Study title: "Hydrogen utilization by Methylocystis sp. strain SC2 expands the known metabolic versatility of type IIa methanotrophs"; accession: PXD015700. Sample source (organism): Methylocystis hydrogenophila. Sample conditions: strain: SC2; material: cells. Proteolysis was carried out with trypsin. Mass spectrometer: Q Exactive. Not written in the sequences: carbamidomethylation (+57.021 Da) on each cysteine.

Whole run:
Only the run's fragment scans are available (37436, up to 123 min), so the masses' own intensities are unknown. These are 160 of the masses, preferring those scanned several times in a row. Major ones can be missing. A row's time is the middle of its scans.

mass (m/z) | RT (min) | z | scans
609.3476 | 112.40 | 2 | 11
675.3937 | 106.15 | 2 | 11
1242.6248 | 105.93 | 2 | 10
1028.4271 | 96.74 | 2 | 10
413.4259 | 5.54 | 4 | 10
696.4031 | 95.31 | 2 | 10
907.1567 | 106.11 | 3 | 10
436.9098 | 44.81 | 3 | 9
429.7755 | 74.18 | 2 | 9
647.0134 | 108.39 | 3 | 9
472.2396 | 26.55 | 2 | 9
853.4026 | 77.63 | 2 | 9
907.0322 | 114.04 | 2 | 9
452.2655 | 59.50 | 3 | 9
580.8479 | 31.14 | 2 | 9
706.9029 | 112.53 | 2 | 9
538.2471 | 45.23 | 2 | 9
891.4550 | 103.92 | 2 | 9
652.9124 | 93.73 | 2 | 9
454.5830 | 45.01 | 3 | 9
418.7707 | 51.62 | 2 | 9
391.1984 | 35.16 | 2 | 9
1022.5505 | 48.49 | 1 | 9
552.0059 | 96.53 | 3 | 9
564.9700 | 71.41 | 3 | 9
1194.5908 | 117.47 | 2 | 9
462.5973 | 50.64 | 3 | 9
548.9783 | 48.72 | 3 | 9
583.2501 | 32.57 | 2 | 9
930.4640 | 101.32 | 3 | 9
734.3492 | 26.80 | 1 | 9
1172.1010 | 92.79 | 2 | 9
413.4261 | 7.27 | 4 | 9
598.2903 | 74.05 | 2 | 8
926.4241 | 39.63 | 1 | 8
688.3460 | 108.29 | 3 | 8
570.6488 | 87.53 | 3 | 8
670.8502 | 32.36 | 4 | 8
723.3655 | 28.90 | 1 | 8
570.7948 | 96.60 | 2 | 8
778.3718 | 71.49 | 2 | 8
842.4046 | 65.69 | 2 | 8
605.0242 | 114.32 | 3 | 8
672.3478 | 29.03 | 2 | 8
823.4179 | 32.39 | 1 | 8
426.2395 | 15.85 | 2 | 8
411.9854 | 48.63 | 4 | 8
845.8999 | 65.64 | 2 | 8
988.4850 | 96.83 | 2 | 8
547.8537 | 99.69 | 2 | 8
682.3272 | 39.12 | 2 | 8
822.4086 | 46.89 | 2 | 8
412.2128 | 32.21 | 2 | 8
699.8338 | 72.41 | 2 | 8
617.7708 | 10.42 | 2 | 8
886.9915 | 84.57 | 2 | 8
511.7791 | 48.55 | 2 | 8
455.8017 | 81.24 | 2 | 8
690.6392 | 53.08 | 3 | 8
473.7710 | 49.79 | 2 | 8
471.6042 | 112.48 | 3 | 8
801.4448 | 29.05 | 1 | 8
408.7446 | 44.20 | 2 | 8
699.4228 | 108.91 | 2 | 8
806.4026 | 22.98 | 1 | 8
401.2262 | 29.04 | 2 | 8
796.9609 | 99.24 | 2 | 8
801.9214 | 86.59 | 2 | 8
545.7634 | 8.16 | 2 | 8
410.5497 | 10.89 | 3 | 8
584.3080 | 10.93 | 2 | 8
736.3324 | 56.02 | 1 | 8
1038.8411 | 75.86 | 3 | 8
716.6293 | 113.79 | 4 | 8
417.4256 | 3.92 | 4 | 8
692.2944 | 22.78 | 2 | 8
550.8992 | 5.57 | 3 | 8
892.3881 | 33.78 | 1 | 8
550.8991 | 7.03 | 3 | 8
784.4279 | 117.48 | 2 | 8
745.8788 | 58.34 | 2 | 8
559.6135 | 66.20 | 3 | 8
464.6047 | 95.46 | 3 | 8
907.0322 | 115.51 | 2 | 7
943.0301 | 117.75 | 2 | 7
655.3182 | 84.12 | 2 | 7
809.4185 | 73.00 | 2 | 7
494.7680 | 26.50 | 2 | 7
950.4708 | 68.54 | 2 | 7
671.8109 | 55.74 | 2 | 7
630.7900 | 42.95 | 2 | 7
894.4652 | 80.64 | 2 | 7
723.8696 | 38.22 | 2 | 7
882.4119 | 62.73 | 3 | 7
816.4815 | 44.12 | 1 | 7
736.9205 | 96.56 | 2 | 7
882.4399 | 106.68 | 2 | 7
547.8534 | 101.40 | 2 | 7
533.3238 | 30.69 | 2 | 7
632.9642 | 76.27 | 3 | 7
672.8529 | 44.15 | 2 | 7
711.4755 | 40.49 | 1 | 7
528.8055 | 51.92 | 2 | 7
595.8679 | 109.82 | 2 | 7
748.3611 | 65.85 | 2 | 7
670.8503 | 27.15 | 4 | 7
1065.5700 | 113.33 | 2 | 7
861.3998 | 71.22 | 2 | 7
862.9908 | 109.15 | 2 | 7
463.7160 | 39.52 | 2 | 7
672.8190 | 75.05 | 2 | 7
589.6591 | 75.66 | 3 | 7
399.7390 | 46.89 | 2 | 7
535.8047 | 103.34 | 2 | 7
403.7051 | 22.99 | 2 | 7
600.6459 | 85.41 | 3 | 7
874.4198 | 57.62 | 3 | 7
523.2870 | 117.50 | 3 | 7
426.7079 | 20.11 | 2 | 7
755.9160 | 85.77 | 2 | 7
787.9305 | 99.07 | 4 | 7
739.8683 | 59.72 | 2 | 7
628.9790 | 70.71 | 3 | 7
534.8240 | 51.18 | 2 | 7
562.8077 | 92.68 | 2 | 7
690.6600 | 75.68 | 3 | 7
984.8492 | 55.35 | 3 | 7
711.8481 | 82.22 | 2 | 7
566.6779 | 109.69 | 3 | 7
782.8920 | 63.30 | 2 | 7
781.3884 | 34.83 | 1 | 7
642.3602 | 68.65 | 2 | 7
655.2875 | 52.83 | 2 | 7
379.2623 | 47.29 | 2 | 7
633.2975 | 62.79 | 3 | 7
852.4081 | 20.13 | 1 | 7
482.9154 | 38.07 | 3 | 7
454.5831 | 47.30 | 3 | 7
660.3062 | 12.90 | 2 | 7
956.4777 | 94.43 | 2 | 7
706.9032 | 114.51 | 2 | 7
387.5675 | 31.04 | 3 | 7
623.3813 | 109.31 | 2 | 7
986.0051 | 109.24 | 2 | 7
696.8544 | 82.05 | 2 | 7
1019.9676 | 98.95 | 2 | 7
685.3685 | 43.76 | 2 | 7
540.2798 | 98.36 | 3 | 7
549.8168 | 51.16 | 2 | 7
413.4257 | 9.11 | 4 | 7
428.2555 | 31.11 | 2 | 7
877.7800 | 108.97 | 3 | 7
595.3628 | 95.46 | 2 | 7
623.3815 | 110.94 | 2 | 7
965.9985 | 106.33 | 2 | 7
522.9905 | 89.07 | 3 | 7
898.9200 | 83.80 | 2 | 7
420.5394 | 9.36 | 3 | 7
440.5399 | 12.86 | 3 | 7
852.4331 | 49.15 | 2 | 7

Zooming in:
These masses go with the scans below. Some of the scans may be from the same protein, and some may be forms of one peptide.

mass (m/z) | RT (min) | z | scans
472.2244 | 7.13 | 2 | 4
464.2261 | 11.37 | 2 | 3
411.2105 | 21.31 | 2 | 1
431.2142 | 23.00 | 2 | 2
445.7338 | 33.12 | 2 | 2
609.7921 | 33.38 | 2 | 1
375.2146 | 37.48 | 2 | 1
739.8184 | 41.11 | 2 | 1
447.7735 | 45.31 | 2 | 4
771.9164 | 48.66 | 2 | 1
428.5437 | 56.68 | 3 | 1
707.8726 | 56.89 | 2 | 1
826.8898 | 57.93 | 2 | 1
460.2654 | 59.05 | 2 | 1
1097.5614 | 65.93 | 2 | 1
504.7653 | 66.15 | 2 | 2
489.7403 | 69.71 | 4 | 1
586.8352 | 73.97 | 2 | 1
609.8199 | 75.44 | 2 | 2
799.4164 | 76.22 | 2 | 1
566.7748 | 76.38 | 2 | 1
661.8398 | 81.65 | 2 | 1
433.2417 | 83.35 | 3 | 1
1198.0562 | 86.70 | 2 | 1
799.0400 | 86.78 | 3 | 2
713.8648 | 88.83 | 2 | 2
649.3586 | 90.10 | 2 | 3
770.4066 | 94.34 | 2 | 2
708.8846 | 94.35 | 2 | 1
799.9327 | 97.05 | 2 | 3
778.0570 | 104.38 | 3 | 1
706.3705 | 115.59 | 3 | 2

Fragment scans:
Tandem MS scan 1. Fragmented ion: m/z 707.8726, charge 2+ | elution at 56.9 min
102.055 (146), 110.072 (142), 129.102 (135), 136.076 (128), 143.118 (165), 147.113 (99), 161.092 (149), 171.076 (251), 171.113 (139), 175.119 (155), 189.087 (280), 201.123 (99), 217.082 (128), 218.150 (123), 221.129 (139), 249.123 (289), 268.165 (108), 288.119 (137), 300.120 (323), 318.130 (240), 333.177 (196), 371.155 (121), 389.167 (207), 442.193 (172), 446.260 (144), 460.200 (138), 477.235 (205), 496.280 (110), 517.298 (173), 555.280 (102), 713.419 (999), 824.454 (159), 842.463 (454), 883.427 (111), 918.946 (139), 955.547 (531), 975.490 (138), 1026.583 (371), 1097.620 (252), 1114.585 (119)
Assignments: {"y1": 147.113, "y2": 218.150, "y3": 333.177, "y4": 446.260, "y5": 517.298, "y7": 713.419, "y8": 842.463, "y9": 955.547, "y10": 1026.583, "y11": 1097.620, "b2": 189.087, "b3": 318.130, "b4": 389.167, "b5": 460.200, "y1-H2O": 129.102, "y2-NH3": 201.123, "y8-H2O": 824.454, "b2-H2O": 171.076, "b3-H2O": 300.120, "b4-H2O": 371.155, "b5-H2O": 442.193, "b6-H2O": 555.280, "a2": 161.092, "internal VA-CO": 143.118, "internal VA": 171.113, "internal SE": 217.082, "internal PVA": 268.165, "internal SEA": 288.119, "internal PVAID": 496.280, "immonium E": 102.055}
Best candidate: TSEAALEPVAIDAK
Posterior probability: 99%
Not ruled out: none found
Protein: DUF748 domain-containing protein (F7D13_03905, A0ABX6EF62, Methylocystis rosea)

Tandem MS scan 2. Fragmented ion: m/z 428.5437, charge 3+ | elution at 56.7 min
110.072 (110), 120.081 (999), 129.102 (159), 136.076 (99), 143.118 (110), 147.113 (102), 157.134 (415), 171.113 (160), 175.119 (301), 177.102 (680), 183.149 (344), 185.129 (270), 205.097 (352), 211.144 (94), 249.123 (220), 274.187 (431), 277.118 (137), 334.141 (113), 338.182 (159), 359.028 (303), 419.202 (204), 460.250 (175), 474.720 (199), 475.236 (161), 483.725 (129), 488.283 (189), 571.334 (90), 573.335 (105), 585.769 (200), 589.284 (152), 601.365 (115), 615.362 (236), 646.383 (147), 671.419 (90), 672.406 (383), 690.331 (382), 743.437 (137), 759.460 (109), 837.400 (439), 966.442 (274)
Assignments: {"y1": 175.119, "y2": 338.182, "y3": 475.236, "y4": 589.284, "y5": 690.331, "y6": 837.400, "y6²⁺": 419.202, "y7": 966.442, "y7²⁺": 483.725, "y9²⁺": 585.769, "b2": 171.113, "y7-H2O²⁺": 474.720, "a2": 143.118, "internal GF-CO": 177.102, "internal GF": 205.097, "internal FT": 249.123, "internal FE": 277.118, "internal GFE": 334.141, "immonium H": 110.072, "immonium F": 120.081, "immonium Y": 136.076}
Best candidate: IGFEFTNHYR
Posterior probability: 99%
Not ruled out: none found
Protein: TonB-dependent receptor (EHO51_18565, A0A3G8MAD8, Methylocystis rosea)

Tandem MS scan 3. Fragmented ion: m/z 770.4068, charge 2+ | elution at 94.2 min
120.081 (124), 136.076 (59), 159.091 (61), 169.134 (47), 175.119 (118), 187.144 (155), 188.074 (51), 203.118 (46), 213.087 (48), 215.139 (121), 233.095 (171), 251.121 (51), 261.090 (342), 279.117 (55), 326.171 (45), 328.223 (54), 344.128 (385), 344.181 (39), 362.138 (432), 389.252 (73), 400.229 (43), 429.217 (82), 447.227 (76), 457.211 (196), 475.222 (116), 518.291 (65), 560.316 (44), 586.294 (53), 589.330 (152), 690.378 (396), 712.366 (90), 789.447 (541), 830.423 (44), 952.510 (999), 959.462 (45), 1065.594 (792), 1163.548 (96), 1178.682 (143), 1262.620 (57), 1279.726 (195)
Assignments: {"y1": 175.119, "y3": 389.252, "y4": 518.291, "y5": 589.330, "y6": 690.378, "y7": 789.447, "y8": 952.510, "y9": 1065.594, "y10": 1178.682, "y11": 1279.726, "b2": 261.090, "b3": 362.138, "b4": 475.222, "b3-H2O": 344.128, "b4-H2O": 457.211, "a2": 233.095, "a4": 447.227, "internal TI-CO": 187.144, "internal TI": 215.139, "internal ETI-H2O": 326.171, "internal TIL": 328.223, "internal ETI": 344.181, "immonium Y": 136.076}
Best candidate: METILYVTAETLR
Posterior probability: 99%
Not ruled out: none found
Protein: Methionine--tRNA ligase (metG, A0ABX6ENX3, Methylocystis rosea)

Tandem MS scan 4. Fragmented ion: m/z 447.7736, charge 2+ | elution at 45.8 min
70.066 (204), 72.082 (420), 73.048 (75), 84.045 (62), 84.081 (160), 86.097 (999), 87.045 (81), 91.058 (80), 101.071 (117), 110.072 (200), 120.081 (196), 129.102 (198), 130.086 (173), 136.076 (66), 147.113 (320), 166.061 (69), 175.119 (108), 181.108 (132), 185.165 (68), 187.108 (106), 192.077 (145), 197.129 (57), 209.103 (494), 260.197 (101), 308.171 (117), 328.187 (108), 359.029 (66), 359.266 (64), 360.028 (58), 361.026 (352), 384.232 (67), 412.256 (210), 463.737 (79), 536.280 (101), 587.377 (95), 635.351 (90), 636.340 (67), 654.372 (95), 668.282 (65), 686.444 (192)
Assignments: {"y1": 147.113, "y2": 260.197, "y3": 359.266, "y5": 587.377, "y6": 686.444, "y7²⁺": 412.256, "b2": 209.103, "b3": 308.171, "b5": 536.280, "b6": 635.351, "y1-H2O": 129.102, "y1-NH3": 130.086, "a2": 181.108, "internal VLD": 328.187, "immonium V": 72.082, "immonium K-NH3": 84.081, "immonium L/I": 86.097, "immonium H": 110.072}
Best candidate: AHVLDVLK
Posterior probability: 99%
Not ruled out: none found
Protein: Small ribosomal subunit protein uS8 (rpsH, A0A3G8M6X4, Methylocystis rosea)

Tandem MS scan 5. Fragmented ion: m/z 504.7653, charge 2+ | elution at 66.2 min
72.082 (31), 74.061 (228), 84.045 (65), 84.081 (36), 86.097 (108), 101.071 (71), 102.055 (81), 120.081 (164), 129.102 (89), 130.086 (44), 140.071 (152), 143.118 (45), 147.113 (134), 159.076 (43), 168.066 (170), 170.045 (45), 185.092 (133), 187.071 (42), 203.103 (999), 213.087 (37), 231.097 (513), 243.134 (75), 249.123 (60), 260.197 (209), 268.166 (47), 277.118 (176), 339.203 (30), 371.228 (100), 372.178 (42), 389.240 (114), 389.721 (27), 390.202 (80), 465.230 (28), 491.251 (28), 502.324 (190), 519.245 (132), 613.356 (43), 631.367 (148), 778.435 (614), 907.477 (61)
Assignments: {"y1": 147.113, "y2": 260.197, "y3": 389.240, "y4": 502.324, "y5": 631.367, "y6": 778.435, "y6²⁺": 389.721, "y7": 907.477, "b2": 231.097, "y1-H2O": 129.102, "y1-NH3": 130.086, "y3-H2O": 371.228, "y5-H2O": 613.356, "b2-H2O": 213.087, "a1": 74.061, "a2": 203.103, "internal EI": 243.134, "internal EF-CO": 249.123, "internal EF": 277.118, "internal EIE": 372.178, "internal FEI": 390.202, "internal EFEI": 519.245, "immonium E-H2O": 84.045, "immonium K-NH3": 84.081, "immonium L/I": 86.097, "immonium E": 102.055, "immonium F": 120.081}
Best candidate: TEFEIELK
Posterior probability: 99%
Not ruled out: none found
Protein: Small ribosomal subunit protein uS8 (rpsH, A0A3G8M6X4, Methylocystis rosea)

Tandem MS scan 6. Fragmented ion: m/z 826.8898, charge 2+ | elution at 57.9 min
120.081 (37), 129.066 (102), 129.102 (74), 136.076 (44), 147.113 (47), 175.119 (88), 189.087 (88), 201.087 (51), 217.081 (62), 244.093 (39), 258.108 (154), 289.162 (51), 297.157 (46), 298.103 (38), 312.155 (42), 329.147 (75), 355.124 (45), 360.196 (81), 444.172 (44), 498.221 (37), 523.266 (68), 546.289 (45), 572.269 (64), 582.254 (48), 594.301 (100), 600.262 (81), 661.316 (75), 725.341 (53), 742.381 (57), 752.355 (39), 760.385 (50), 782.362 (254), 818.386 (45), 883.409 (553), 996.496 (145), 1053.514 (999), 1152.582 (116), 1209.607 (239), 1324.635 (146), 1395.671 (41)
Assignments: {"y1": 175.119, "y2": 289.162, "y3": 360.196, "y4": 523.266, "y5": 594.301, "y6": 725.341, "y7": 782.362, "y8": 883.409, "y9": 996.496, "y10": 1053.514, "y11": 1152.582, "y12": 1209.607, "y13": 1324.635, "y14": 1395.671, "b2": 129.066, "b3": 258.108, "b4": 329.147, "b5": 444.172, "b7": 600.262, "b7-H2O": 582.254, "b9-H2O": 752.355, "a7": 572.269, "internal AE": 201.087, "internal ADG": 244.093, "immonium Y": 136.076}
Best candidate: GAEADGVGITGMAYANR
Posterior probability: 99%
Not ruled out: none found
Protein: TonB-dependent receptor (EHO51_18565, A0A3G8MAD8, Methylocystis rosea)

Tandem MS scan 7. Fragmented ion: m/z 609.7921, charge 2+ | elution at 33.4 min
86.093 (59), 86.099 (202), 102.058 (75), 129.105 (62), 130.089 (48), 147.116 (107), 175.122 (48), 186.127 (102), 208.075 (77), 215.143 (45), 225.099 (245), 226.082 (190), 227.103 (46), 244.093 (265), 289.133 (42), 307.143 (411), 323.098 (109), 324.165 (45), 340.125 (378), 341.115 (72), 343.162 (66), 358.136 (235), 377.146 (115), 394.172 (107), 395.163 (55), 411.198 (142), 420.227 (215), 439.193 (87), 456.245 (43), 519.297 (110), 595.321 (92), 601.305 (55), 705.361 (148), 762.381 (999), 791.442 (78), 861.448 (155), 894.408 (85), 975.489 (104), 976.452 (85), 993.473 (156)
Assignments: {"y2": 307.143, "y3": 420.227, "y4": 519.297, "y6": 705.361, "y7": 762.381, "y8": 861.448, "y9": 975.489, "b2": 244.093, "b3": 358.136, "y2-H2O": 289.133, "b2-H2O": 226.082, "b3-H2O": 340.125, "b4-H2O": 439.193, "internal VGGE": 343.162}
Best candidate: ENNVGGEVLCK
Posterior probability: 99%
Not ruled out: none found
Protein: Small ribosomal subunit protein uS8 (rpsH, A0A3G8M6X4, Methylocystis rosea)

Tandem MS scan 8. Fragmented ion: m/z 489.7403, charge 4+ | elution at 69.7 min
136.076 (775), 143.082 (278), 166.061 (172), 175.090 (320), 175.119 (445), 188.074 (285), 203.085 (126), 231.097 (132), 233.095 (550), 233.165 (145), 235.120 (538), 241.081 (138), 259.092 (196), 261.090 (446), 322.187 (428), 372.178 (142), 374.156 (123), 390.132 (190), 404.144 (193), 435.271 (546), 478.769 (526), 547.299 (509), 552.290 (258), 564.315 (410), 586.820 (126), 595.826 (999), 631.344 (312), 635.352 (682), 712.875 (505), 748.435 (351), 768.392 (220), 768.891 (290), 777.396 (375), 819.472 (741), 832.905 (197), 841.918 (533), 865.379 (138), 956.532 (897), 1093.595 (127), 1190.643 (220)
Assignments: no assignments
Best candidate: no peptide assigned

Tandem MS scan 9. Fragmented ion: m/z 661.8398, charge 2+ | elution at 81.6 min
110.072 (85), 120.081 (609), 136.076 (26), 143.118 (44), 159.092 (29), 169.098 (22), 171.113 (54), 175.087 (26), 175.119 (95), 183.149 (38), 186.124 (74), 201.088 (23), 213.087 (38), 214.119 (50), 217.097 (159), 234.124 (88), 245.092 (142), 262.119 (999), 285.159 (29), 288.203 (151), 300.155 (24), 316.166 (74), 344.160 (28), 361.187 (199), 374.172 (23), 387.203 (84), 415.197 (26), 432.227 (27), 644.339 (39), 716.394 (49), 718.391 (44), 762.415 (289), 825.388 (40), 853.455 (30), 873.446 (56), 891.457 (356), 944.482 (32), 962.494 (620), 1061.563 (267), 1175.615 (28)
Assignments: {"y1": 175.119, "y2": 288.203, "y6": 762.415, "y7": 891.457, "y8": 962.494, "y9": 1061.563, "y10": 1175.615, "b2": 262.119, "b3": 361.187, "b4": 432.227, "y5-NH3": 644.339, "y7-H2O": 873.446, "y8-H2O": 944.482, "b2-NH3": 245.092, "b3-NH3": 344.160, "b4-NH3": 415.197, "a2": 234.124, "internal VA-CO": 143.118, "internal VA": 171.113, "internal NV-CO": 186.124, "internal AE": 201.088, "internal NV": 214.119, "internal VAE": 300.155, "internal PFE": 374.172, "immonium F": 120.081}
Best candidate: FNVAETPFELR
Posterior probability: 99%
Not ruled out: none found
Protein: TonB-dependent receptor (EHO51_18565, A0A3G8MAD8, Methylocystis rosea)

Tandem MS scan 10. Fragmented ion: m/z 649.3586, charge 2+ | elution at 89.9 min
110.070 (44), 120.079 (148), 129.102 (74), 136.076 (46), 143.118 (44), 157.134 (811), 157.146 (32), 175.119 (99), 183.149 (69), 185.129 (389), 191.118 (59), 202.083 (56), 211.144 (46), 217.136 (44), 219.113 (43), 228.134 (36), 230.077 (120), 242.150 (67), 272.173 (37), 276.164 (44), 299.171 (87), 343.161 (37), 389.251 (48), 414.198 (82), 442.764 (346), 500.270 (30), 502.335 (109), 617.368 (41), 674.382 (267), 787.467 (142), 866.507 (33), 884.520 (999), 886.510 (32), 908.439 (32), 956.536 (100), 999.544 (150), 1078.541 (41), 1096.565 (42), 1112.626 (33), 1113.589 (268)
Assignments: {"y1": 175.119, "y2": 276.164, "y3": 389.251, "y4": 502.335, "y5": 617.368, "y6": 674.382, "y7": 787.467, "y8": 884.520, "y8²⁺": 442.764, "y9": 999.544, "y10": 1113.589, "b2": 185.129, "b3": 299.171, "b4": 414.198, "y8-H2O": 866.507, "y10-NH3": 1096.565, "a2": 157.134, "internal PL-CO": 183.149, "internal ND-CO": 202.083, "internal PL": 211.144, "internal IN": 228.134, "internal ND": 230.077, "internal IND": 343.161}
Best candidate: AINDPLGDLLTR
Posterior probability: 99%
Not ruled out: none found
Protein: Small ribosomal subunit protein uS8 (rpsH, A0A3G8M6X4, Methylocystis rosea)

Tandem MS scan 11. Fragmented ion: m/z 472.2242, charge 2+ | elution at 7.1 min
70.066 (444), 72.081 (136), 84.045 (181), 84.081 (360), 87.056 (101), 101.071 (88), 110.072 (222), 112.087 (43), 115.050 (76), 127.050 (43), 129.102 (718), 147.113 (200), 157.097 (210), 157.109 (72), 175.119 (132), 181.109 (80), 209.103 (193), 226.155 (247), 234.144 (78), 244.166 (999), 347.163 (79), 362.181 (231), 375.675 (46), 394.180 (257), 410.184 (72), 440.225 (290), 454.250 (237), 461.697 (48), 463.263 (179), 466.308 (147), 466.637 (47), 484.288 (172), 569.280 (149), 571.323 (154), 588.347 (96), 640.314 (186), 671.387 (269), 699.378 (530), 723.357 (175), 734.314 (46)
Assignments: {"y1": 175.119, "y4": 454.250, "y5": 569.280, "y6": 640.314, "y7²⁺": 394.180, "b2": 157.097, "y1-H2O": 157.109, "y7-CH4SO": 723.357, "y7-CH4SO²⁺": 362.181, "a2": 129.102, "precursor-CH4SO²⁺": 440.225, "immonium V": 72.081, "immonium H": 110.072, "immonium R-NH3": 112.087}
Best candidate: GVM[Oxidation]ADHAAR
Posterior probability: 99%
Not ruled out: none found
Protein: Small ribosomal subunit protein uS8 (rpsH, A0A3G8M6X4, Methylocystis rosea)

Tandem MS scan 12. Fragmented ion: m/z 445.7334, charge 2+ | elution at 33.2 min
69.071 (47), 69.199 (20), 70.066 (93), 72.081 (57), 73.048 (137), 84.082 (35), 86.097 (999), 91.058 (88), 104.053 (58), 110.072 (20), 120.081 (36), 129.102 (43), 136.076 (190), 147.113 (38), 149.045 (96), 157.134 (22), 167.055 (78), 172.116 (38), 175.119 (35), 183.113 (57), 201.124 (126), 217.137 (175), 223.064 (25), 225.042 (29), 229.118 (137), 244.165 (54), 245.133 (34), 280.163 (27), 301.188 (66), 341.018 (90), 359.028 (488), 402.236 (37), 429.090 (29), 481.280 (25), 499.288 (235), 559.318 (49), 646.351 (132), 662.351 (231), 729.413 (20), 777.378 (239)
Assignments: {"y1": 147.113, "y2": 244.165, "y3": 301.188, "y4": 402.236, "y5": 499.288, "y6": 662.351, "y7": 777.378, "b2": 229.118, "y1-H2O": 129.102, "y5-H2O": 481.280, "a2": 201.124, "immonium P": 70.066, "immonium K-NH3": 84.082, "immonium L/I": 86.097, "immonium Y": 136.076}
Best candidate: IDYPTGPK
Posterior probability: 99%
Not ruled out: none found
Protein: TonB-dependent receptor (EHO51_18565, A0A3G8MAD8, Methylocystis rosea)

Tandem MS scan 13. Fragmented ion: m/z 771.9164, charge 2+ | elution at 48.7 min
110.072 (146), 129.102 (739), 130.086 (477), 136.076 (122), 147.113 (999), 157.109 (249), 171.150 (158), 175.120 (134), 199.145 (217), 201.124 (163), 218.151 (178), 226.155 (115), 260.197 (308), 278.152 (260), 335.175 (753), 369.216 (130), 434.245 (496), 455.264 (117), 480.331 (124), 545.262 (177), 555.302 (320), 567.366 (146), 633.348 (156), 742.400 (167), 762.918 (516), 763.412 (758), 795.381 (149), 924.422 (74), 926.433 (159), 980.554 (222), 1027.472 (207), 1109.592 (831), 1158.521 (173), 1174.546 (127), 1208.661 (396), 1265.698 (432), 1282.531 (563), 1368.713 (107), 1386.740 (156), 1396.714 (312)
Assignments: {"y1": 147.113, "y2": 278.152, "y3": 335.175, "y4": 434.245, "y14": 1386.740, "b4": 480.331, "b5": 567.366, "b9²⁺": 455.264, "b10": 980.554, "b11": 1109.592, "b11²⁺": 555.302, "b12": 1208.661, "b13": 1265.698, "b13²⁺": 633.348, "b14": 1396.714, "y1-H2O": 129.102, "y1-NH3": 130.086, "y14-H2O": 1368.713, "precursor-H2O²⁺": 762.918, "precursor-NH3²⁺": 763.412, "internal LS": 201.124}
Best candidate: RPLLSPSTGAEVGMK
Posterior probability: 99%
Not ruled out: none found
Protein: TonB-dependent receptor (EHO51_18565, A0A3G8MAD8, Methylocystis rosea)

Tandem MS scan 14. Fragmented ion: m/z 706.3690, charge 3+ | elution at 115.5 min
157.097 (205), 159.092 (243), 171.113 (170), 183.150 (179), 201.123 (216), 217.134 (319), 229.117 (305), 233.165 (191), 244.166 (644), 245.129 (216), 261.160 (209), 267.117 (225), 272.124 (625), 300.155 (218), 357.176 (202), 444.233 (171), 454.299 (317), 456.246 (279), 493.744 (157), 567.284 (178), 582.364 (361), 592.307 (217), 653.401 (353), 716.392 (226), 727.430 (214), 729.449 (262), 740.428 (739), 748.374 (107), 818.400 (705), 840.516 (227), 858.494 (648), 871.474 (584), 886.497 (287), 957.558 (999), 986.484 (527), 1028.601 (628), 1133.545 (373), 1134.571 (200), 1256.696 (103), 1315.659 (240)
Assignments: {"y2": 244.166, "y4": 454.299, "y6": 582.364, "y7": 653.401, "y8": 740.428, "y9": 871.474, "b6": 818.400, "b8": 986.484, "b8²⁺": 493.744, "b9": 1133.545, "b9²⁺": 567.284, "immonium W": 159.092}
Best candidate: FHAIYWPAFLMSAGAPLPK
Posterior probability: 99%
Not ruled out: none found
Protein: Methionine--tRNA ligase (metG, A0ABX6ENX3, Methylocystis rosea)
Looks chimeric with: GVDLAVEAIVADLK [z=2] - b2 157.097, b3 272.124, b5 456.246, y7 729.449, y8 858.494, y9 957.558, y10 1028.601

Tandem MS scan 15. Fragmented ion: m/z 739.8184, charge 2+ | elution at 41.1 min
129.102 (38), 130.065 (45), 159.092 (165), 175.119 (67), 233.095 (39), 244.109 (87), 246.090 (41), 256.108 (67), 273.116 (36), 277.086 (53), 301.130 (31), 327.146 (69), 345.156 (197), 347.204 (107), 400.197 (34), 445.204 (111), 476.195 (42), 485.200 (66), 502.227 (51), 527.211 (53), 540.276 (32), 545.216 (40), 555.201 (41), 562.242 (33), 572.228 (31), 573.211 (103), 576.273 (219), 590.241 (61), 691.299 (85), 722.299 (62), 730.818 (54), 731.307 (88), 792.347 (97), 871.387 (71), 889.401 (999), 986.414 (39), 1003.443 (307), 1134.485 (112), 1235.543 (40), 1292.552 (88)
Assignments: {"y1": 175.119, "y3": 347.204, "y6": 576.273, "y7": 691.299, "y8": 792.347, "y9": 889.401, "y9²⁺": 445.204, "y10": 1003.443, "y10²⁺": 502.227, "y11": 1134.485, "y13": 1292.552, "b2": 244.109, "b3": 345.156, "b4": 476.195, "b5": 590.241, "y9-H2O": 871.387, "y10-NH3": 986.414, "b3-H2O": 327.146, "b5-H2O": 572.228, "b5-NH3": 573.211, "a5": 562.242, "precursor-H2O²⁺": 730.818, "precursor-NH3²⁺": 731.307, "internal TM": 233.095, "internal MN": 246.090, "immonium W": 159.092}
Best candidate: WGTMNPTDGGDATR
Posterior probability: 99%
Not ruled out: none found
Protein: TonB-dependent receptor (EHO51_18565, A0A3G8MAD8, Methylocystis rosea)

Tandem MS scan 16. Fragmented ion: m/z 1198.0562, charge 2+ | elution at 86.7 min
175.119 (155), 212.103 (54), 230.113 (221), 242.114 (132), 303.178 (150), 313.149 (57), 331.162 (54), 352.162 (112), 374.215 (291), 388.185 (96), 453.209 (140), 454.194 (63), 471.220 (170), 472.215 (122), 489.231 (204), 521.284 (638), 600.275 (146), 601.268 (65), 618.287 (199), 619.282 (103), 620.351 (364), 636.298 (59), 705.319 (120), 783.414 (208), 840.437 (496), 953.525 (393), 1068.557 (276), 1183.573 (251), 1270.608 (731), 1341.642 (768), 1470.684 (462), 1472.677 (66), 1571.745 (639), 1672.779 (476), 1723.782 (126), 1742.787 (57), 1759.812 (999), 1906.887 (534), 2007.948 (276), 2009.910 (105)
Assignments: {"y1": 175.119, "y2": 303.178, "y3": 374.215, "y4": 521.284, "y5": 620.351, "y6": 783.414, "y7": 840.437, "y8": 953.525, "y9": 1068.557, "y10": 1183.573, "y11": 1270.608, "y12": 1341.642, "y13": 1470.684, "y14": 1571.745, "y15": 1672.779, "y16": 1759.812, "y17": 1906.887, "y18": 2007.948, "b4": 388.185, "b5": 489.231, "b6": 636.298, "y16-NH3": 1742.787, "b3-H2O": 242.114, "b5-H2O": 471.220, "b6-H2O": 618.287, "b7-H2O": 705.319, "internal TQ-H2O": 212.103, "internal TQ": 230.113, "internal TTQ-H2O": 313.149, "internal TTQ": 331.162}
Best candidate: GTTQTFSTTEASDDLGYVFAQR
Posterior probability: 99%
Not ruled out: none found
Protein: TonB-dependent receptor (EHO51_18565, A0A3G8MAD8, Methylocystis rosea)

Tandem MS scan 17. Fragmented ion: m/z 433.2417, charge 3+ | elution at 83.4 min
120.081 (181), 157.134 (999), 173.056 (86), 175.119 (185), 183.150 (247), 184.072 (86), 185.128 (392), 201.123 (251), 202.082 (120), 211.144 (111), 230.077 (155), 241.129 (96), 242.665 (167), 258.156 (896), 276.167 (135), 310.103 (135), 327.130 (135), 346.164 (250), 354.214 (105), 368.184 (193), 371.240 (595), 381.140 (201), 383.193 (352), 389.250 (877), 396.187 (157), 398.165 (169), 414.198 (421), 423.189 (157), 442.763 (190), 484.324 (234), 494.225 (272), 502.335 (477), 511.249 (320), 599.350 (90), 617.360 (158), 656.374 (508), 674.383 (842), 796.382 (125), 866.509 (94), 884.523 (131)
Same neutral mass as scan 10, at another charge, but 7 min earlier. Shared peaks include scan 10's y1, y2, y3, y4, y5, y6, y8 and y8²⁺.
Assignments: {"y1": 175.119, "y2": 276.167, "y3": 389.250, "y4": 502.335, "y5": 617.360, "y6": 674.383, "y8": 884.523, "y8²⁺": 442.763, "b2": 185.128, "b4": 414.198, "b5": 511.249, "b8": 796.382, "y2-H2O": 258.156, "y3-H2O": 371.240, "y4-H2O": 484.324, "y4-H2O²⁺": 242.665, "y5-H2O": 599.350, "y6-H2O": 656.374, "y8-H2O": 866.509, "b4-H2O": 396.187, "b5-NH3": 494.225, "a2": 157.134, "internal GD": 173.056, "internal PL-CO": 183.150, "internal ND-CO": 202.082, "internal PL": 211.144, "internal ND": 230.077, "internal NDP": 327.130, "internal DPLG": 383.193}
Best candidate: AINDPLGDLLTR
Posterior probability: 99%
Not ruled out: none found
Protein: Small ribosomal subunit protein uS8 (rpsH, A0A3G8M6X4, Methylocystis rosea)

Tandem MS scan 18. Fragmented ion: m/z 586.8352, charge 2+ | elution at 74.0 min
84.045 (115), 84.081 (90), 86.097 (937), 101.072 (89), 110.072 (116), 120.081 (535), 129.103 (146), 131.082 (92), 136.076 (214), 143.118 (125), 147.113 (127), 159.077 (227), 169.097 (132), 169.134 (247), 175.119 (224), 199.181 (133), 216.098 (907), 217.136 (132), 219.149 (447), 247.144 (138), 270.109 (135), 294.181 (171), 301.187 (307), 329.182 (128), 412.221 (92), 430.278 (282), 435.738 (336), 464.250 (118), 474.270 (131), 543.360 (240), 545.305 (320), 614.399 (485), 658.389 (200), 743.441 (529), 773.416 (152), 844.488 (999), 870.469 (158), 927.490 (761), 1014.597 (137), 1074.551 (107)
Assignments: {"y1": 175.119, "y4": 430.278, "y5": 543.360, "y6": 614.399, "y7": 743.441, "y8": 844.488, "y10": 1014.597, "b2": 159.077, "b3": 216.098, "b4": 329.182, "b5-H2O": 412.221, "a2": 131.082, "a4": 301.187, "immonium E-H2O": 84.045, "immonium L/I": 86.097}
Best candidate: TGGLTEALALAR
Posterior probability: 99%
Not ruled out: none found
Protein: Dipeptide epimerase (EHO51_13615, A0A3G8M708, Methylocystis rosea)
Looks chimeric with: VFGPDLAEIGR [z=2] - b2 247.144, y4 474.270, y5 545.305, y6 658.389, y7 773.416, y8 870.469, y9 927.490, y10 1074.551

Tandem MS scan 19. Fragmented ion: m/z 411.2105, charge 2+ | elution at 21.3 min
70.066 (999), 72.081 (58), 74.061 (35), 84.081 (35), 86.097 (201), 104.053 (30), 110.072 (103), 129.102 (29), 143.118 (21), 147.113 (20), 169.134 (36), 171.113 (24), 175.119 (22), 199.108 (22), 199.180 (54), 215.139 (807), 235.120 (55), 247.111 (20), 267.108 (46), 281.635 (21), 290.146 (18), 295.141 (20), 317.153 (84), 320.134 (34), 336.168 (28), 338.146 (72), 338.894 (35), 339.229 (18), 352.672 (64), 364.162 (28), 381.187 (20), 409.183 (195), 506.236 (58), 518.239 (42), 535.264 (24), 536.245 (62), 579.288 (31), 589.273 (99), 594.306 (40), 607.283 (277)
Assignments: {"y2": 215.139, "b2": 199.108, "b3": 336.168, "b5": 536.245, "b6": 607.283, "b7²⁺": 352.672, "b5-H2O": 518.239, "b6-H2O": 589.273, "b6-H2O²⁺": 295.141, "a1": 74.061, "a2": 171.113, "a6": 579.288, "internal PH": 235.120, "internal HE": 267.108, "internal HEA-H2O": 320.134, "internal HEA": 338.146, "internal PHE": 364.162, "internal HEAA": 409.183, "internal PHEAA": 506.236, "immonium P": 70.066, "immonium V": 72.081, "immonium H": 110.072}
Best candidate: TPHEAAPV
Posterior probability: 95%
Not ruled out: none found
Protein: BolA family transcriptional regulator (F7D13_10835, A0ABX6EJH6, Methylocystis rosea)

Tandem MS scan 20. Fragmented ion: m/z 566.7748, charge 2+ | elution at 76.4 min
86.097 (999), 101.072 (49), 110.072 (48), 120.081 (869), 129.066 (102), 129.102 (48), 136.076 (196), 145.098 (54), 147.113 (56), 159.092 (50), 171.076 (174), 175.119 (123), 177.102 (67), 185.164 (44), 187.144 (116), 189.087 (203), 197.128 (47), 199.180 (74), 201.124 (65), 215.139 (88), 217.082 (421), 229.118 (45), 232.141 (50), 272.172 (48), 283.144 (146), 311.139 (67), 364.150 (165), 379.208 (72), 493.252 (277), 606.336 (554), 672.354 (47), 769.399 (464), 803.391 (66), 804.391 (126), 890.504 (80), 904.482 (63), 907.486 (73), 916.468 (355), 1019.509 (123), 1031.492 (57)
Assignments: {"y1": 175.119, "y2": 232.141, "y3": 379.208, "y4": 493.252, "y5": 606.336, "y6": 769.399, "y7": 916.468, "y8": 1031.492, "b2": 217.082, "b3": 364.150, "a2": 189.087, "internal FY-CO": 283.144, "internal FY": 311.139, "immonium L/I": 86.097, "immonium F": 120.081, "immonium Y": 136.076}
Best candidate: TDFYLNFGR
Posterior probability: 99%
Not ruled out: none found
Protein: TonB-dependent receptor (EHO51_18565, A0A3G8MAD8, Methylocystis rosea)

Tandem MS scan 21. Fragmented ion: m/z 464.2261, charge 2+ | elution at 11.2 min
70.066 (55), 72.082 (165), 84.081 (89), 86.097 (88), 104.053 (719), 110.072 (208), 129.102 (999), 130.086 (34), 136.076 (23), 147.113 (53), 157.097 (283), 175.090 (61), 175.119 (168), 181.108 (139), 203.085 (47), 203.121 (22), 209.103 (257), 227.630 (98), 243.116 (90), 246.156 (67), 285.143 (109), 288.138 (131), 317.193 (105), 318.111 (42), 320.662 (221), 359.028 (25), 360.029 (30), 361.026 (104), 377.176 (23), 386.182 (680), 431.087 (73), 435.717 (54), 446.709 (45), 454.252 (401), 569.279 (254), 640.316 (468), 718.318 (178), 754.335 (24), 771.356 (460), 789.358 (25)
Relative to scan 11, the neutral mass is about 16.00 Da lighter. Shared peaks include scan 11's b2, y1, y4, y5 and y6. Moved by the same mass, divided by the ion's charge: scan 11's y7²⁺ to 386.182.
Assignments: {"y1": 175.119, "y2": 246.156, "y3": 317.193, "y4": 454.252, "y4²⁺": 227.630, "y5": 569.279, "y5²⁺": 285.143, "y6": 640.316, "y6²⁺": 320.662, "y7": 771.356, "y7²⁺": 386.182, "y8²⁺": 435.717, "b2": 157.097, "b3": 288.138, "y7-NH3": 754.335, "a2": 129.102, "internal MA-CO": 175.090, "internal HA-CO": 181.108, "internal MA": 203.085, "internal HA": 209.103, "internal MAD": 318.111, "immonium V": 72.082, "immonium M": 104.053, "immonium H": 110.072}
Best candidate: GVMADHAAR
Posterior probability: 99%
Not ruled out: none found
Protein: Small ribosomal subunit protein uS8 (rpsH, A0A3G8M6X4, Methylocystis rosea)

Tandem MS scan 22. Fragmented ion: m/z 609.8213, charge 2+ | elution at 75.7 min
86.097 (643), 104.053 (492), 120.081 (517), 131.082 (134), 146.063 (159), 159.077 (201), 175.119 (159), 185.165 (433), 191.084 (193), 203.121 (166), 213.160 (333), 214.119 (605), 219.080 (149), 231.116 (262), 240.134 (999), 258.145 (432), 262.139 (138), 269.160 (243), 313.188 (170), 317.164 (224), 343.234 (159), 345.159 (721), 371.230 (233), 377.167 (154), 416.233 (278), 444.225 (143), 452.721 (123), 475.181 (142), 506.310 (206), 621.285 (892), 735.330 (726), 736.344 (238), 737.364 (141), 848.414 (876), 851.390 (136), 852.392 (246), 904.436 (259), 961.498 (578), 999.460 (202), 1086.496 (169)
Assignments: {"y2": 262.139, "y3": 377.167, "y5": 621.285, "y6": 735.330, "y7": 848.414, "y8": 961.498, "b2": 159.077, "b3": 258.145, "b4": 371.230, "b3-H2O": 240.134, "a2": 131.082, "a4": 343.234, "internal VI-CO": 185.165, "internal VI": 213.160, "internal PFDD": 475.181, "immonium L/I": 86.097, "immonium F": 120.081}
Best candidate: ASVIINPFDDK
Posterior probability: 75%
Not ruled out: ASVILNPFDDK, probability 20%
Mass alone cannot separate the I and L versions.
Protein: TonB-dependent receptor (EHO51_18565, A0A3G8MAD8, Methylocystis rosea)

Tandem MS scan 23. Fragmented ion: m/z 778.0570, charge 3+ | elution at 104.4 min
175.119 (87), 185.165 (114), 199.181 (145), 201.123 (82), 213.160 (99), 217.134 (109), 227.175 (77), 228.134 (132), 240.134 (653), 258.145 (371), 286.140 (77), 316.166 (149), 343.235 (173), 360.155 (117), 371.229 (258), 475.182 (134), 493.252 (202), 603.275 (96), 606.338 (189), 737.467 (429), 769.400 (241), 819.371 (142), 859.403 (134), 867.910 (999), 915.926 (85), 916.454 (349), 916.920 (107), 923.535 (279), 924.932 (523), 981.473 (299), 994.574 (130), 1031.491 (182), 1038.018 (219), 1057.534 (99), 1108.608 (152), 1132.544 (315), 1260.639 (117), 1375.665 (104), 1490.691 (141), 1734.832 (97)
Relative to scan 20, this peptide measures about 1199.61 Da heavier. The peaks in common include that scan's y1, y4, y5, y6 and y8.
Assignments: {"y1": 175.119, "y4": 493.252, "y5": 606.338, "y6": 769.400, "y8": 1031.491, "y9": 1132.544, "y10": 1260.639, "y11": 1375.665, "y12": 1490.691, "y14²⁺": 867.910, "y15²⁺": 924.932, "y16²⁺": 981.473, "y17²⁺": 1038.018, "b3": 258.145, "b4": 371.229, "y14-NH3²⁺": 859.403, "y15-H2O²⁺": 915.926, "b3-H2O": 240.134, "a4": 343.235, "internal VI-CO": 185.165, "internal II-CO": 199.181, "internal VI": 213.160, "internal II": 227.175, "internal IN": 228.134, "internal PFD": 360.155, "internal PFDD": 475.182, "internal PFDDK": 603.275}
Best candidate: ASVIINPFDDKTDFYLNFGR
Posterior probability: 75%
Not ruled out: ASVILNPFDDKTDFYLNFGR, probability 20%
Mass alone cannot separate the I and L versions.
Protein: TonB-dependent receptor (EHO51_18565, A0A3G8MAD8, Methylocystis rosea)

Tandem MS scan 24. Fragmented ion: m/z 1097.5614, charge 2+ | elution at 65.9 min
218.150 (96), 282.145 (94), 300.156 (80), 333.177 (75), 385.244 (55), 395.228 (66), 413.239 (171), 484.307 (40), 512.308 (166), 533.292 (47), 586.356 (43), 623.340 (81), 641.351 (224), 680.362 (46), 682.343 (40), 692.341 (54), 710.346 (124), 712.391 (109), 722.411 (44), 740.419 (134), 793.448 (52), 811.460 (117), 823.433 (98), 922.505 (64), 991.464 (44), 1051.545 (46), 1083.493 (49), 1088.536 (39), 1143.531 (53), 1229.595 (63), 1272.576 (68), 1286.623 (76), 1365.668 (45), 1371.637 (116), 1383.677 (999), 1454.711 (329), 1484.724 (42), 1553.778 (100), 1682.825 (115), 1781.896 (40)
Assignments: {"y6": 586.356, "y12": 1229.595, "y13": 1286.623, "y14": 1383.677, "y14²⁺": 692.341, "y15": 1454.711, "y16": 1553.778, "y17": 1682.825, "y18": 1781.896, "b3": 300.156, "b4": 413.239, "b5": 512.308, "b6": 641.351, "b7": 740.419, "b8": 811.460, "b3-H2O": 282.145, "b4-H2O": 395.228, "b6-H2O": 623.340, "b7-H2O": 722.411, "b8-H2O": 793.448, "a4": 385.244}
Best candidate: PTTLVEVAPGPSSEQDTALGPK
Posterior probability: 90%
Not ruled out: none found
Protein: TonB-dependent receptor (EHO51_18565, A0A3G8MAD8, Methylocystis rosea)

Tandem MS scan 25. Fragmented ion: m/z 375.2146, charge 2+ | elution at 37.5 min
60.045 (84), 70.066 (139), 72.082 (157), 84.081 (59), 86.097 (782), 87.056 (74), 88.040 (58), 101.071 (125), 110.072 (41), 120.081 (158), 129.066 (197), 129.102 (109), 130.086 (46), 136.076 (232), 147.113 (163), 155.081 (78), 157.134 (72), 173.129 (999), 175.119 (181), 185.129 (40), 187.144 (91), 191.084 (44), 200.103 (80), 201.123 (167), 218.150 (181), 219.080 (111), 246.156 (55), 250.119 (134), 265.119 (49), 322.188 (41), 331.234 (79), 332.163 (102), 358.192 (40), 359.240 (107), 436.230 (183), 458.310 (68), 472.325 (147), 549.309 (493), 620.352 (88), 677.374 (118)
Assignments: {"y1": 147.113, "y2": 218.150, "y3": 331.234, "y5": 549.309, "b2": 201.123, "y1-H2O": 129.102, "y1-NH3": 130.086, "a1": 60.045, "a2": 173.129, "internal IA-CO": 157.134, "internal IA": 185.129, "internal SM-CO": 191.084, "internal SM": 219.080, "internal LSM": 332.163, "immonium K-NH3": 84.081, "immonium L/I": 86.097}
Best candidate: SLSMIAK
Posterior probability: 95%
Not ruled out: none found
Protein: Methionine--tRNA ligase (metG, A0ABX6ENX3, Methylocystis rosea)

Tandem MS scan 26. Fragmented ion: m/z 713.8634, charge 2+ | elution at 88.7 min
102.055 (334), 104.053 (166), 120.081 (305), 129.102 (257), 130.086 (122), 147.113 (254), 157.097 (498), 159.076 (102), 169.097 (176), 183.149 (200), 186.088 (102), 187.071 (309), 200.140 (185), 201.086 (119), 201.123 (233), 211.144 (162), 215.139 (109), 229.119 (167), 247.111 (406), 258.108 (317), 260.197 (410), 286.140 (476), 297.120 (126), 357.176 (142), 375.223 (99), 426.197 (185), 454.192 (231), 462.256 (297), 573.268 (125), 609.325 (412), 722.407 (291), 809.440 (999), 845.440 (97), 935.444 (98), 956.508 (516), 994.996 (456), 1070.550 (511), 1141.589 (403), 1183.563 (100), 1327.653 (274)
Assignments: {"y1": 147.113, "y2": 260.197, "y3": 375.223, "y4": 462.256, "y5": 609.325, "y6": 722.407, "y7": 809.440, "y8": 956.508, "y9": 1070.550, "y10": 1141.589, "y12": 1327.653, "b2": 157.097, "b3": 286.140, "b4": 357.176, "y1-NH3": 130.086, "b5-NH3": 454.192, "a2": 129.102, "internal GE-CO": 159.076, "internal AN": 186.088, "internal GE": 187.071, "internal EA": 201.086, "internal SL": 201.123, "internal DI": 229.119, "internal GEA": 258.108, "immonium E": 102.055, "immonium F": 120.081}
Best candidate: VGEANFSLFSDIK
Posterior probability: 99%
Not ruled out: none found
Protein: TonB-dependent receptor (EHO51_18565, A0A3G8MAD8, Methylocystis rosea)

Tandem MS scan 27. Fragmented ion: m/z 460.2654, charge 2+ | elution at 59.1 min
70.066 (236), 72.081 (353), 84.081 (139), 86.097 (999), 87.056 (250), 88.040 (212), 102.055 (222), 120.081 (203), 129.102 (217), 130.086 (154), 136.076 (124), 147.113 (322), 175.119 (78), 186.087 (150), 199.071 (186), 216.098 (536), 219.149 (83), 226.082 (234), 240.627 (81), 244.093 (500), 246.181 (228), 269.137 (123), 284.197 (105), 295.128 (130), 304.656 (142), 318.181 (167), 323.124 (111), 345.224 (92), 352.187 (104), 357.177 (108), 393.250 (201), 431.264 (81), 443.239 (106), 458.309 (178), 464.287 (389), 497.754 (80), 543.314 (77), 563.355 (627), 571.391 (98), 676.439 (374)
Assignments: {"y1": 147.113, "y2": 246.181, "y3": 393.250, "y4": 464.287, "y5": 563.355, "y6": 676.439, "b2": 244.093, "b3": 357.177, "y1-H2O": 129.102, "y1-NH3": 130.086, "b2-H2O": 226.082, "a1": 87.056, "a2": 216.098, "internal IVA": 284.197, "internal VAF": 318.181, "internal IVAF": 431.264, "immonium V": 72.081, "immonium K-NH3": 84.081, "immonium L/I": 86.097, "immonium E": 102.055, "immonium F": 120.081}
Best candidate: NEIVAFVK
Posterior probability: 99%
Not ruled out: none found
Protein: Methionine--tRNA ligase (metG, A0ABX6ENX3, Methylocystis rosea)

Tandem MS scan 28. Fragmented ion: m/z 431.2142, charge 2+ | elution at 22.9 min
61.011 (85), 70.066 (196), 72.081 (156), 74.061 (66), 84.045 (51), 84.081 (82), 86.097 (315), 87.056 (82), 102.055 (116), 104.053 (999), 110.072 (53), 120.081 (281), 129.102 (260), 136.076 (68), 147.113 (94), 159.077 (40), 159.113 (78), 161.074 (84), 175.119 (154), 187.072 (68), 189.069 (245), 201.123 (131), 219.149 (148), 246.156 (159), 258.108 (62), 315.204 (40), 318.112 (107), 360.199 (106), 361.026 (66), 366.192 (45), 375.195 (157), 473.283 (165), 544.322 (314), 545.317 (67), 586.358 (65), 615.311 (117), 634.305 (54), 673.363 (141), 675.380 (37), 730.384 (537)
Assignments: {"y1": 175.119, "y2": 246.156, "y3": 360.199, "y4": 473.283, "y5": 544.322, "y6": 673.363, "y7": 730.384, "b2": 189.069, "b3": 318.112, "a2": 161.074, "internal GE-CO": 159.077, "internal GE": 187.072, "internal GEA": 258.108, "immonium E-H2O": 84.045, "immonium L/I": 86.097, "immonium N": 87.056, "immonium E": 102.055, "immonium M": 104.053}
Best candidate: MGEALNAR
Posterior probability: 99%
Not ruled out: none found
Protein: Methionine--tRNA ligase (metG, A0ABX6ENX3, Methylocystis rosea)

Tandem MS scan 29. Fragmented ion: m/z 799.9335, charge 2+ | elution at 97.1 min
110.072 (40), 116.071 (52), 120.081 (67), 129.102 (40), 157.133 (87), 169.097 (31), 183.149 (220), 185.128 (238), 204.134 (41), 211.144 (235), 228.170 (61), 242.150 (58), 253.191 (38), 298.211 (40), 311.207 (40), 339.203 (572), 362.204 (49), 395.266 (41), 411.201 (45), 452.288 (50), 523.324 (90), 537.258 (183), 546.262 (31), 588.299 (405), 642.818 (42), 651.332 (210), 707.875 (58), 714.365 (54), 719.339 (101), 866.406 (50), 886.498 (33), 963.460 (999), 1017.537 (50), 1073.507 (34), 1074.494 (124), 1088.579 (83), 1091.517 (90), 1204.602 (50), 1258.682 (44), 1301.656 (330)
Assignments: {"y2": 204.134, "y4": 362.204, "y6": 588.299, "y7": 719.339, "y8": 866.406, "y9": 963.460, "y10": 1091.517, "y10²⁺": 546.262, "y11": 1204.602, "y12": 1301.656, "y12²⁺": 651.332, "y13²⁺": 707.875, "b2": 185.128, "b3": 298.211, "b4": 395.266, "y1-H2O": 129.102, "y10-H2O": 1073.507, "y10-NH3": 1074.494, "y10-H2O²⁺": 537.258, "y12-NH3²⁺": 642.818, "a2": 157.133, "internal IP-CO": 183.149, "internal IP": 211.144, "internal LQ": 242.150, "internal PLQ": 339.203, "internal IPLQ": 452.288, "internal PLQPFM": 714.365, "immonium F": 120.081}
Best candidate: LAIPLQPFMPESAGK
Posterior probability: 99%
Not ruled out: none found
Protein: Methionine--tRNA ligase (metG, A0ABX6ENX3, Methylocystis rosea)

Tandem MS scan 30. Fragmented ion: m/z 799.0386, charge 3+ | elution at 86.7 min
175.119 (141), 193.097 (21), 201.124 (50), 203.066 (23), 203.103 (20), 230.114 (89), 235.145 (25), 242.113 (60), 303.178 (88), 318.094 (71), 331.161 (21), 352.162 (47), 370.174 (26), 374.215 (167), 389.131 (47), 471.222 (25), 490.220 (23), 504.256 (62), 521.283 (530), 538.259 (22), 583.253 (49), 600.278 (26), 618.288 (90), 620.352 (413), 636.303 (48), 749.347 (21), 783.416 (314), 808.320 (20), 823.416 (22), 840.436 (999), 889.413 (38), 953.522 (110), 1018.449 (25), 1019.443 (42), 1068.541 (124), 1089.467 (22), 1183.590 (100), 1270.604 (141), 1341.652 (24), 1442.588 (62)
Same neutral mass as scan 16, in a different charge state and at about the same time. Recurring here: scan 16's y4, y5, y6, y7, y8, y9, y11 and y12.
Assignments: {"y1": 175.119, "y2": 303.178, "y3": 374.215, "y4": 521.283, "y5": 620.352, "y6": 783.416, "y7": 840.436, "y8": 953.522, "y9": 1068.541, "y11": 1270.604, "y12": 1341.652, "b6": 636.303, "b14": 1442.588, "y4-NH3": 504.256, "y7-NH3": 823.416, "b3-H2O": 242.113, "b4-H2O": 370.174, "b5-H2O": 471.222, "b6-H2O": 618.288, "internal SD": 203.066, "internal TT": 203.103, "internal TQ": 230.114, "internal SDD": 318.094, "internal TTQ": 331.161, "internal ASDD": 389.131}
Best candidate: GTTQTFSTTEASDDLGYVFAQR
Posterior probability: 99%
Not ruled out: none found
Protein: TonB-dependent receptor (EHO51_18565, A0A3G8MAD8, Methylocystis rosea)

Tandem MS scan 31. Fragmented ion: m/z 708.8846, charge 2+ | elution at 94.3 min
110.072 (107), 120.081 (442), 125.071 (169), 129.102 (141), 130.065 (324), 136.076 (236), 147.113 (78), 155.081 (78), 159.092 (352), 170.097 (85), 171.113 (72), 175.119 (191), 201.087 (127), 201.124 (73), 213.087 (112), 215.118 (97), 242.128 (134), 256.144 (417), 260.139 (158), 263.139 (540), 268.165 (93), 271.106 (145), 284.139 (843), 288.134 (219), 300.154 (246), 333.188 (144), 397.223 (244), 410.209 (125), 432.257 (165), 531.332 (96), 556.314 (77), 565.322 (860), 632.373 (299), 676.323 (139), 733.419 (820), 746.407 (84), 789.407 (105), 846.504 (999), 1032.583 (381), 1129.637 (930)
Assignments: {"y1": 175.119, "y3": 333.188, "y4": 432.257, "y6": 632.373, "y7": 733.419, "y8": 846.504, "y9": 1032.583, "y10": 1129.637, "y10²⁺": 565.322, "b2": 288.134, "y10-H2O²⁺": 556.314, "a2": 260.139, "internal TV": 201.124, "internal PW-CO": 256.144, "internal PW": 284.139, "internal PWL": 397.223, "immonium W": 159.092}
Best candidate: WTPWLTTVVGTR
Posterior probability: 99%
Not ruled out: none found
Protein: TonB-dependent receptor (EHO51_18565, A0A3G8MAD8, Methylocystis rosea)

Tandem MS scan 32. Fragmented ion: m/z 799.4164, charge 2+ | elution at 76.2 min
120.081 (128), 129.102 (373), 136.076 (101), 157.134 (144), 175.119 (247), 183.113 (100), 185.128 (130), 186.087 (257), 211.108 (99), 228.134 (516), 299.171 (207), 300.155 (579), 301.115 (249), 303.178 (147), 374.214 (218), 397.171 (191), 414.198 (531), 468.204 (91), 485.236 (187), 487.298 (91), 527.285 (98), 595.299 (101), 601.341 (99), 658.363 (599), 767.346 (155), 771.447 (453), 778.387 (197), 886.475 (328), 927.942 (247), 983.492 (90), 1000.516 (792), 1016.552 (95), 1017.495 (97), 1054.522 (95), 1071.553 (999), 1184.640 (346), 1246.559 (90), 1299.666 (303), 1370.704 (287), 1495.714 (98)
Assignments: {"y1": 175.119, "y2": 303.178, "y3": 374.214, "y4": 487.298, "y5": 601.341, "y6": 658.363, "y7": 771.447, "y8": 886.475, "y9": 1000.516, "y10": 1071.553, "y11": 1184.640, "y12": 1299.666, "y13": 1370.704, "b2": 228.134, "b3": 299.171, "b4": 414.198, "b5": 527.285, "y9-NH3": 983.492, "y10-NH3": 1054.522, "b2-NH3": 211.108, "b4-NH3": 397.171, "internal LA-CO": 157.134, "internal LA": 185.128, "internal NA": 186.087, "internal ADL": 300.155, "internal NAD": 301.115}
Best candidate: INADLANDLGNLAQR
Posterior probability: 99%
Not ruled out: none found
Protein: Methionine--tRNA ligase (metG, A0ABX6ENX3, Methylocystis rosea)

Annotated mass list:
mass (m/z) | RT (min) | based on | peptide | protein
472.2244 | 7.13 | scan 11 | GVM[Oxidation]ADHAAR | rpsH
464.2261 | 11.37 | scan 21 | GVMADHAAR | rpsH
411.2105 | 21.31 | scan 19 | TPHEAAPV | BolA family transcriptional regulator (A0ABX6EJH6)
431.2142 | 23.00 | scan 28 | MGEALNAR | metG
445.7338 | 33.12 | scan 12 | IDYPTGPK | TonB-dependent receptor (A0A3G8MAD8)
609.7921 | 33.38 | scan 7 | ENNVGGEVLCK | rpsH
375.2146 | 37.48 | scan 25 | SLSMIAK | metG
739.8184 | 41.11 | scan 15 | WGTMNPTDGGDATR | TonB-dependent receptor (A0A3G8MAD8)
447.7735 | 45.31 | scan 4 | AHVLDVLK | rpsH
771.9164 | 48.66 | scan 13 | RPLLSPSTGAEVGMK | TonB-dependent receptor (A0A3G8MAD8)
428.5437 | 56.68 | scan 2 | IGFEFTNHYR | TonB-dependent receptor (A0A3G8MAD8)
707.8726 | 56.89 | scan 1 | TSEAALEPVAIDAK | DUF748 domain-containing protein (A0ABX6EF62)
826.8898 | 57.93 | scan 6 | GAEADGVGITGMAYANR | TonB-dependent receptor (A0A3G8MAD8)
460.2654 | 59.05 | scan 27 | NEIVAFVK | metG
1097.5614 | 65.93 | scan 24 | PTTLVEVAPGPSSEQDTALGPK | TonB-dependent receptor (A0A3G8MAD8)
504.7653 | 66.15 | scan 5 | TEFEIELK | rpsH
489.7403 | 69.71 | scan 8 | unlabelled | -
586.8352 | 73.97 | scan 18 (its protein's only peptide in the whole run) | TGGLTEALALAR | Dipeptide epimerase (A0A3G8M708) (rests on one peptide)
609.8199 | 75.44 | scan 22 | ASVIINPFDDK (I or L uncertain) | TonB-dependent receptor (A0A3G8MAD8)
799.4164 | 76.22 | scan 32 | INADLANDLGNLAQR | metG
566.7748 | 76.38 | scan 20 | TDFYLNFGR | TonB-dependent receptor (A0A3G8MAD8)
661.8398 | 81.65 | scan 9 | FNVAETPFELR | TonB-dependent receptor (A0A3G8MAD8)
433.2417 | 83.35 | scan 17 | AINDPLGDLLTR | rpsH
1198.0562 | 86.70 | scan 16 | GTTQTFSTTEASDDLGYVFAQR | TonB-dependent receptor (A0A3G8MAD8)
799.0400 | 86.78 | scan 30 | GTTQTFSTTEASDDLGYVFAQR | TonB-dependent receptor (A0A3G8MAD8)
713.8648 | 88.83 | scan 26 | VGEANFSLFSDIK | TonB-dependent receptor (A0A3G8MAD8)
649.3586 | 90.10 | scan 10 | AINDPLGDLLTR | rpsH
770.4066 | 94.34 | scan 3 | METILYVTAETLR | metG
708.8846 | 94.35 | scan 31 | WTPWLTTVVGTR | TonB-dependent receptor (A0A3G8MAD8)
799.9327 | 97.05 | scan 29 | LAIPLQPFMPESAGK | metG
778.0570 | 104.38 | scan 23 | ASVIINPFDDKTDFYLNFGR (I or L uncertain) | TonB-dependent receptor (A0A3G8MAD8)
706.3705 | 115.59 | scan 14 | FHAIYWPAFLMSAGAPLPK | metG

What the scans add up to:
- Scans 2, 6, 9, 12, 13, 15, 16, 20, 22, 23, 24, 26, 30 and 31: 13 peptides of TonB-dependent receptor (EHO51_18565, A0A3G8MAD8, Methylocystis rosea). These scans cover residues 58-87, 270-286, 306-319, 384-394, 425-437, 440-451, 503-522, 531-567 and 607-616 of its 822 residues.
- Scans 3, 14, 25, 27, 28, 29 and 32: 7 peptides of Methionine--tRNA ligase (metG, A0ABX6ENX3, Methylocystis rosea). These scans cover residues 76-83, 186-193, 265-283, 345-366, 439-451 and 453-467 of its 512 residues.
- Scans 4, 5, 7, 10, 11, 17 and 21: 5 peptides of Small ribosomal subunit protein uS8 (rpsH, A0A3G8M6X4, Methylocystis rosea). These scans cover residues 2-13, 34-41, 59-66 and 111-130 of its 132 residues.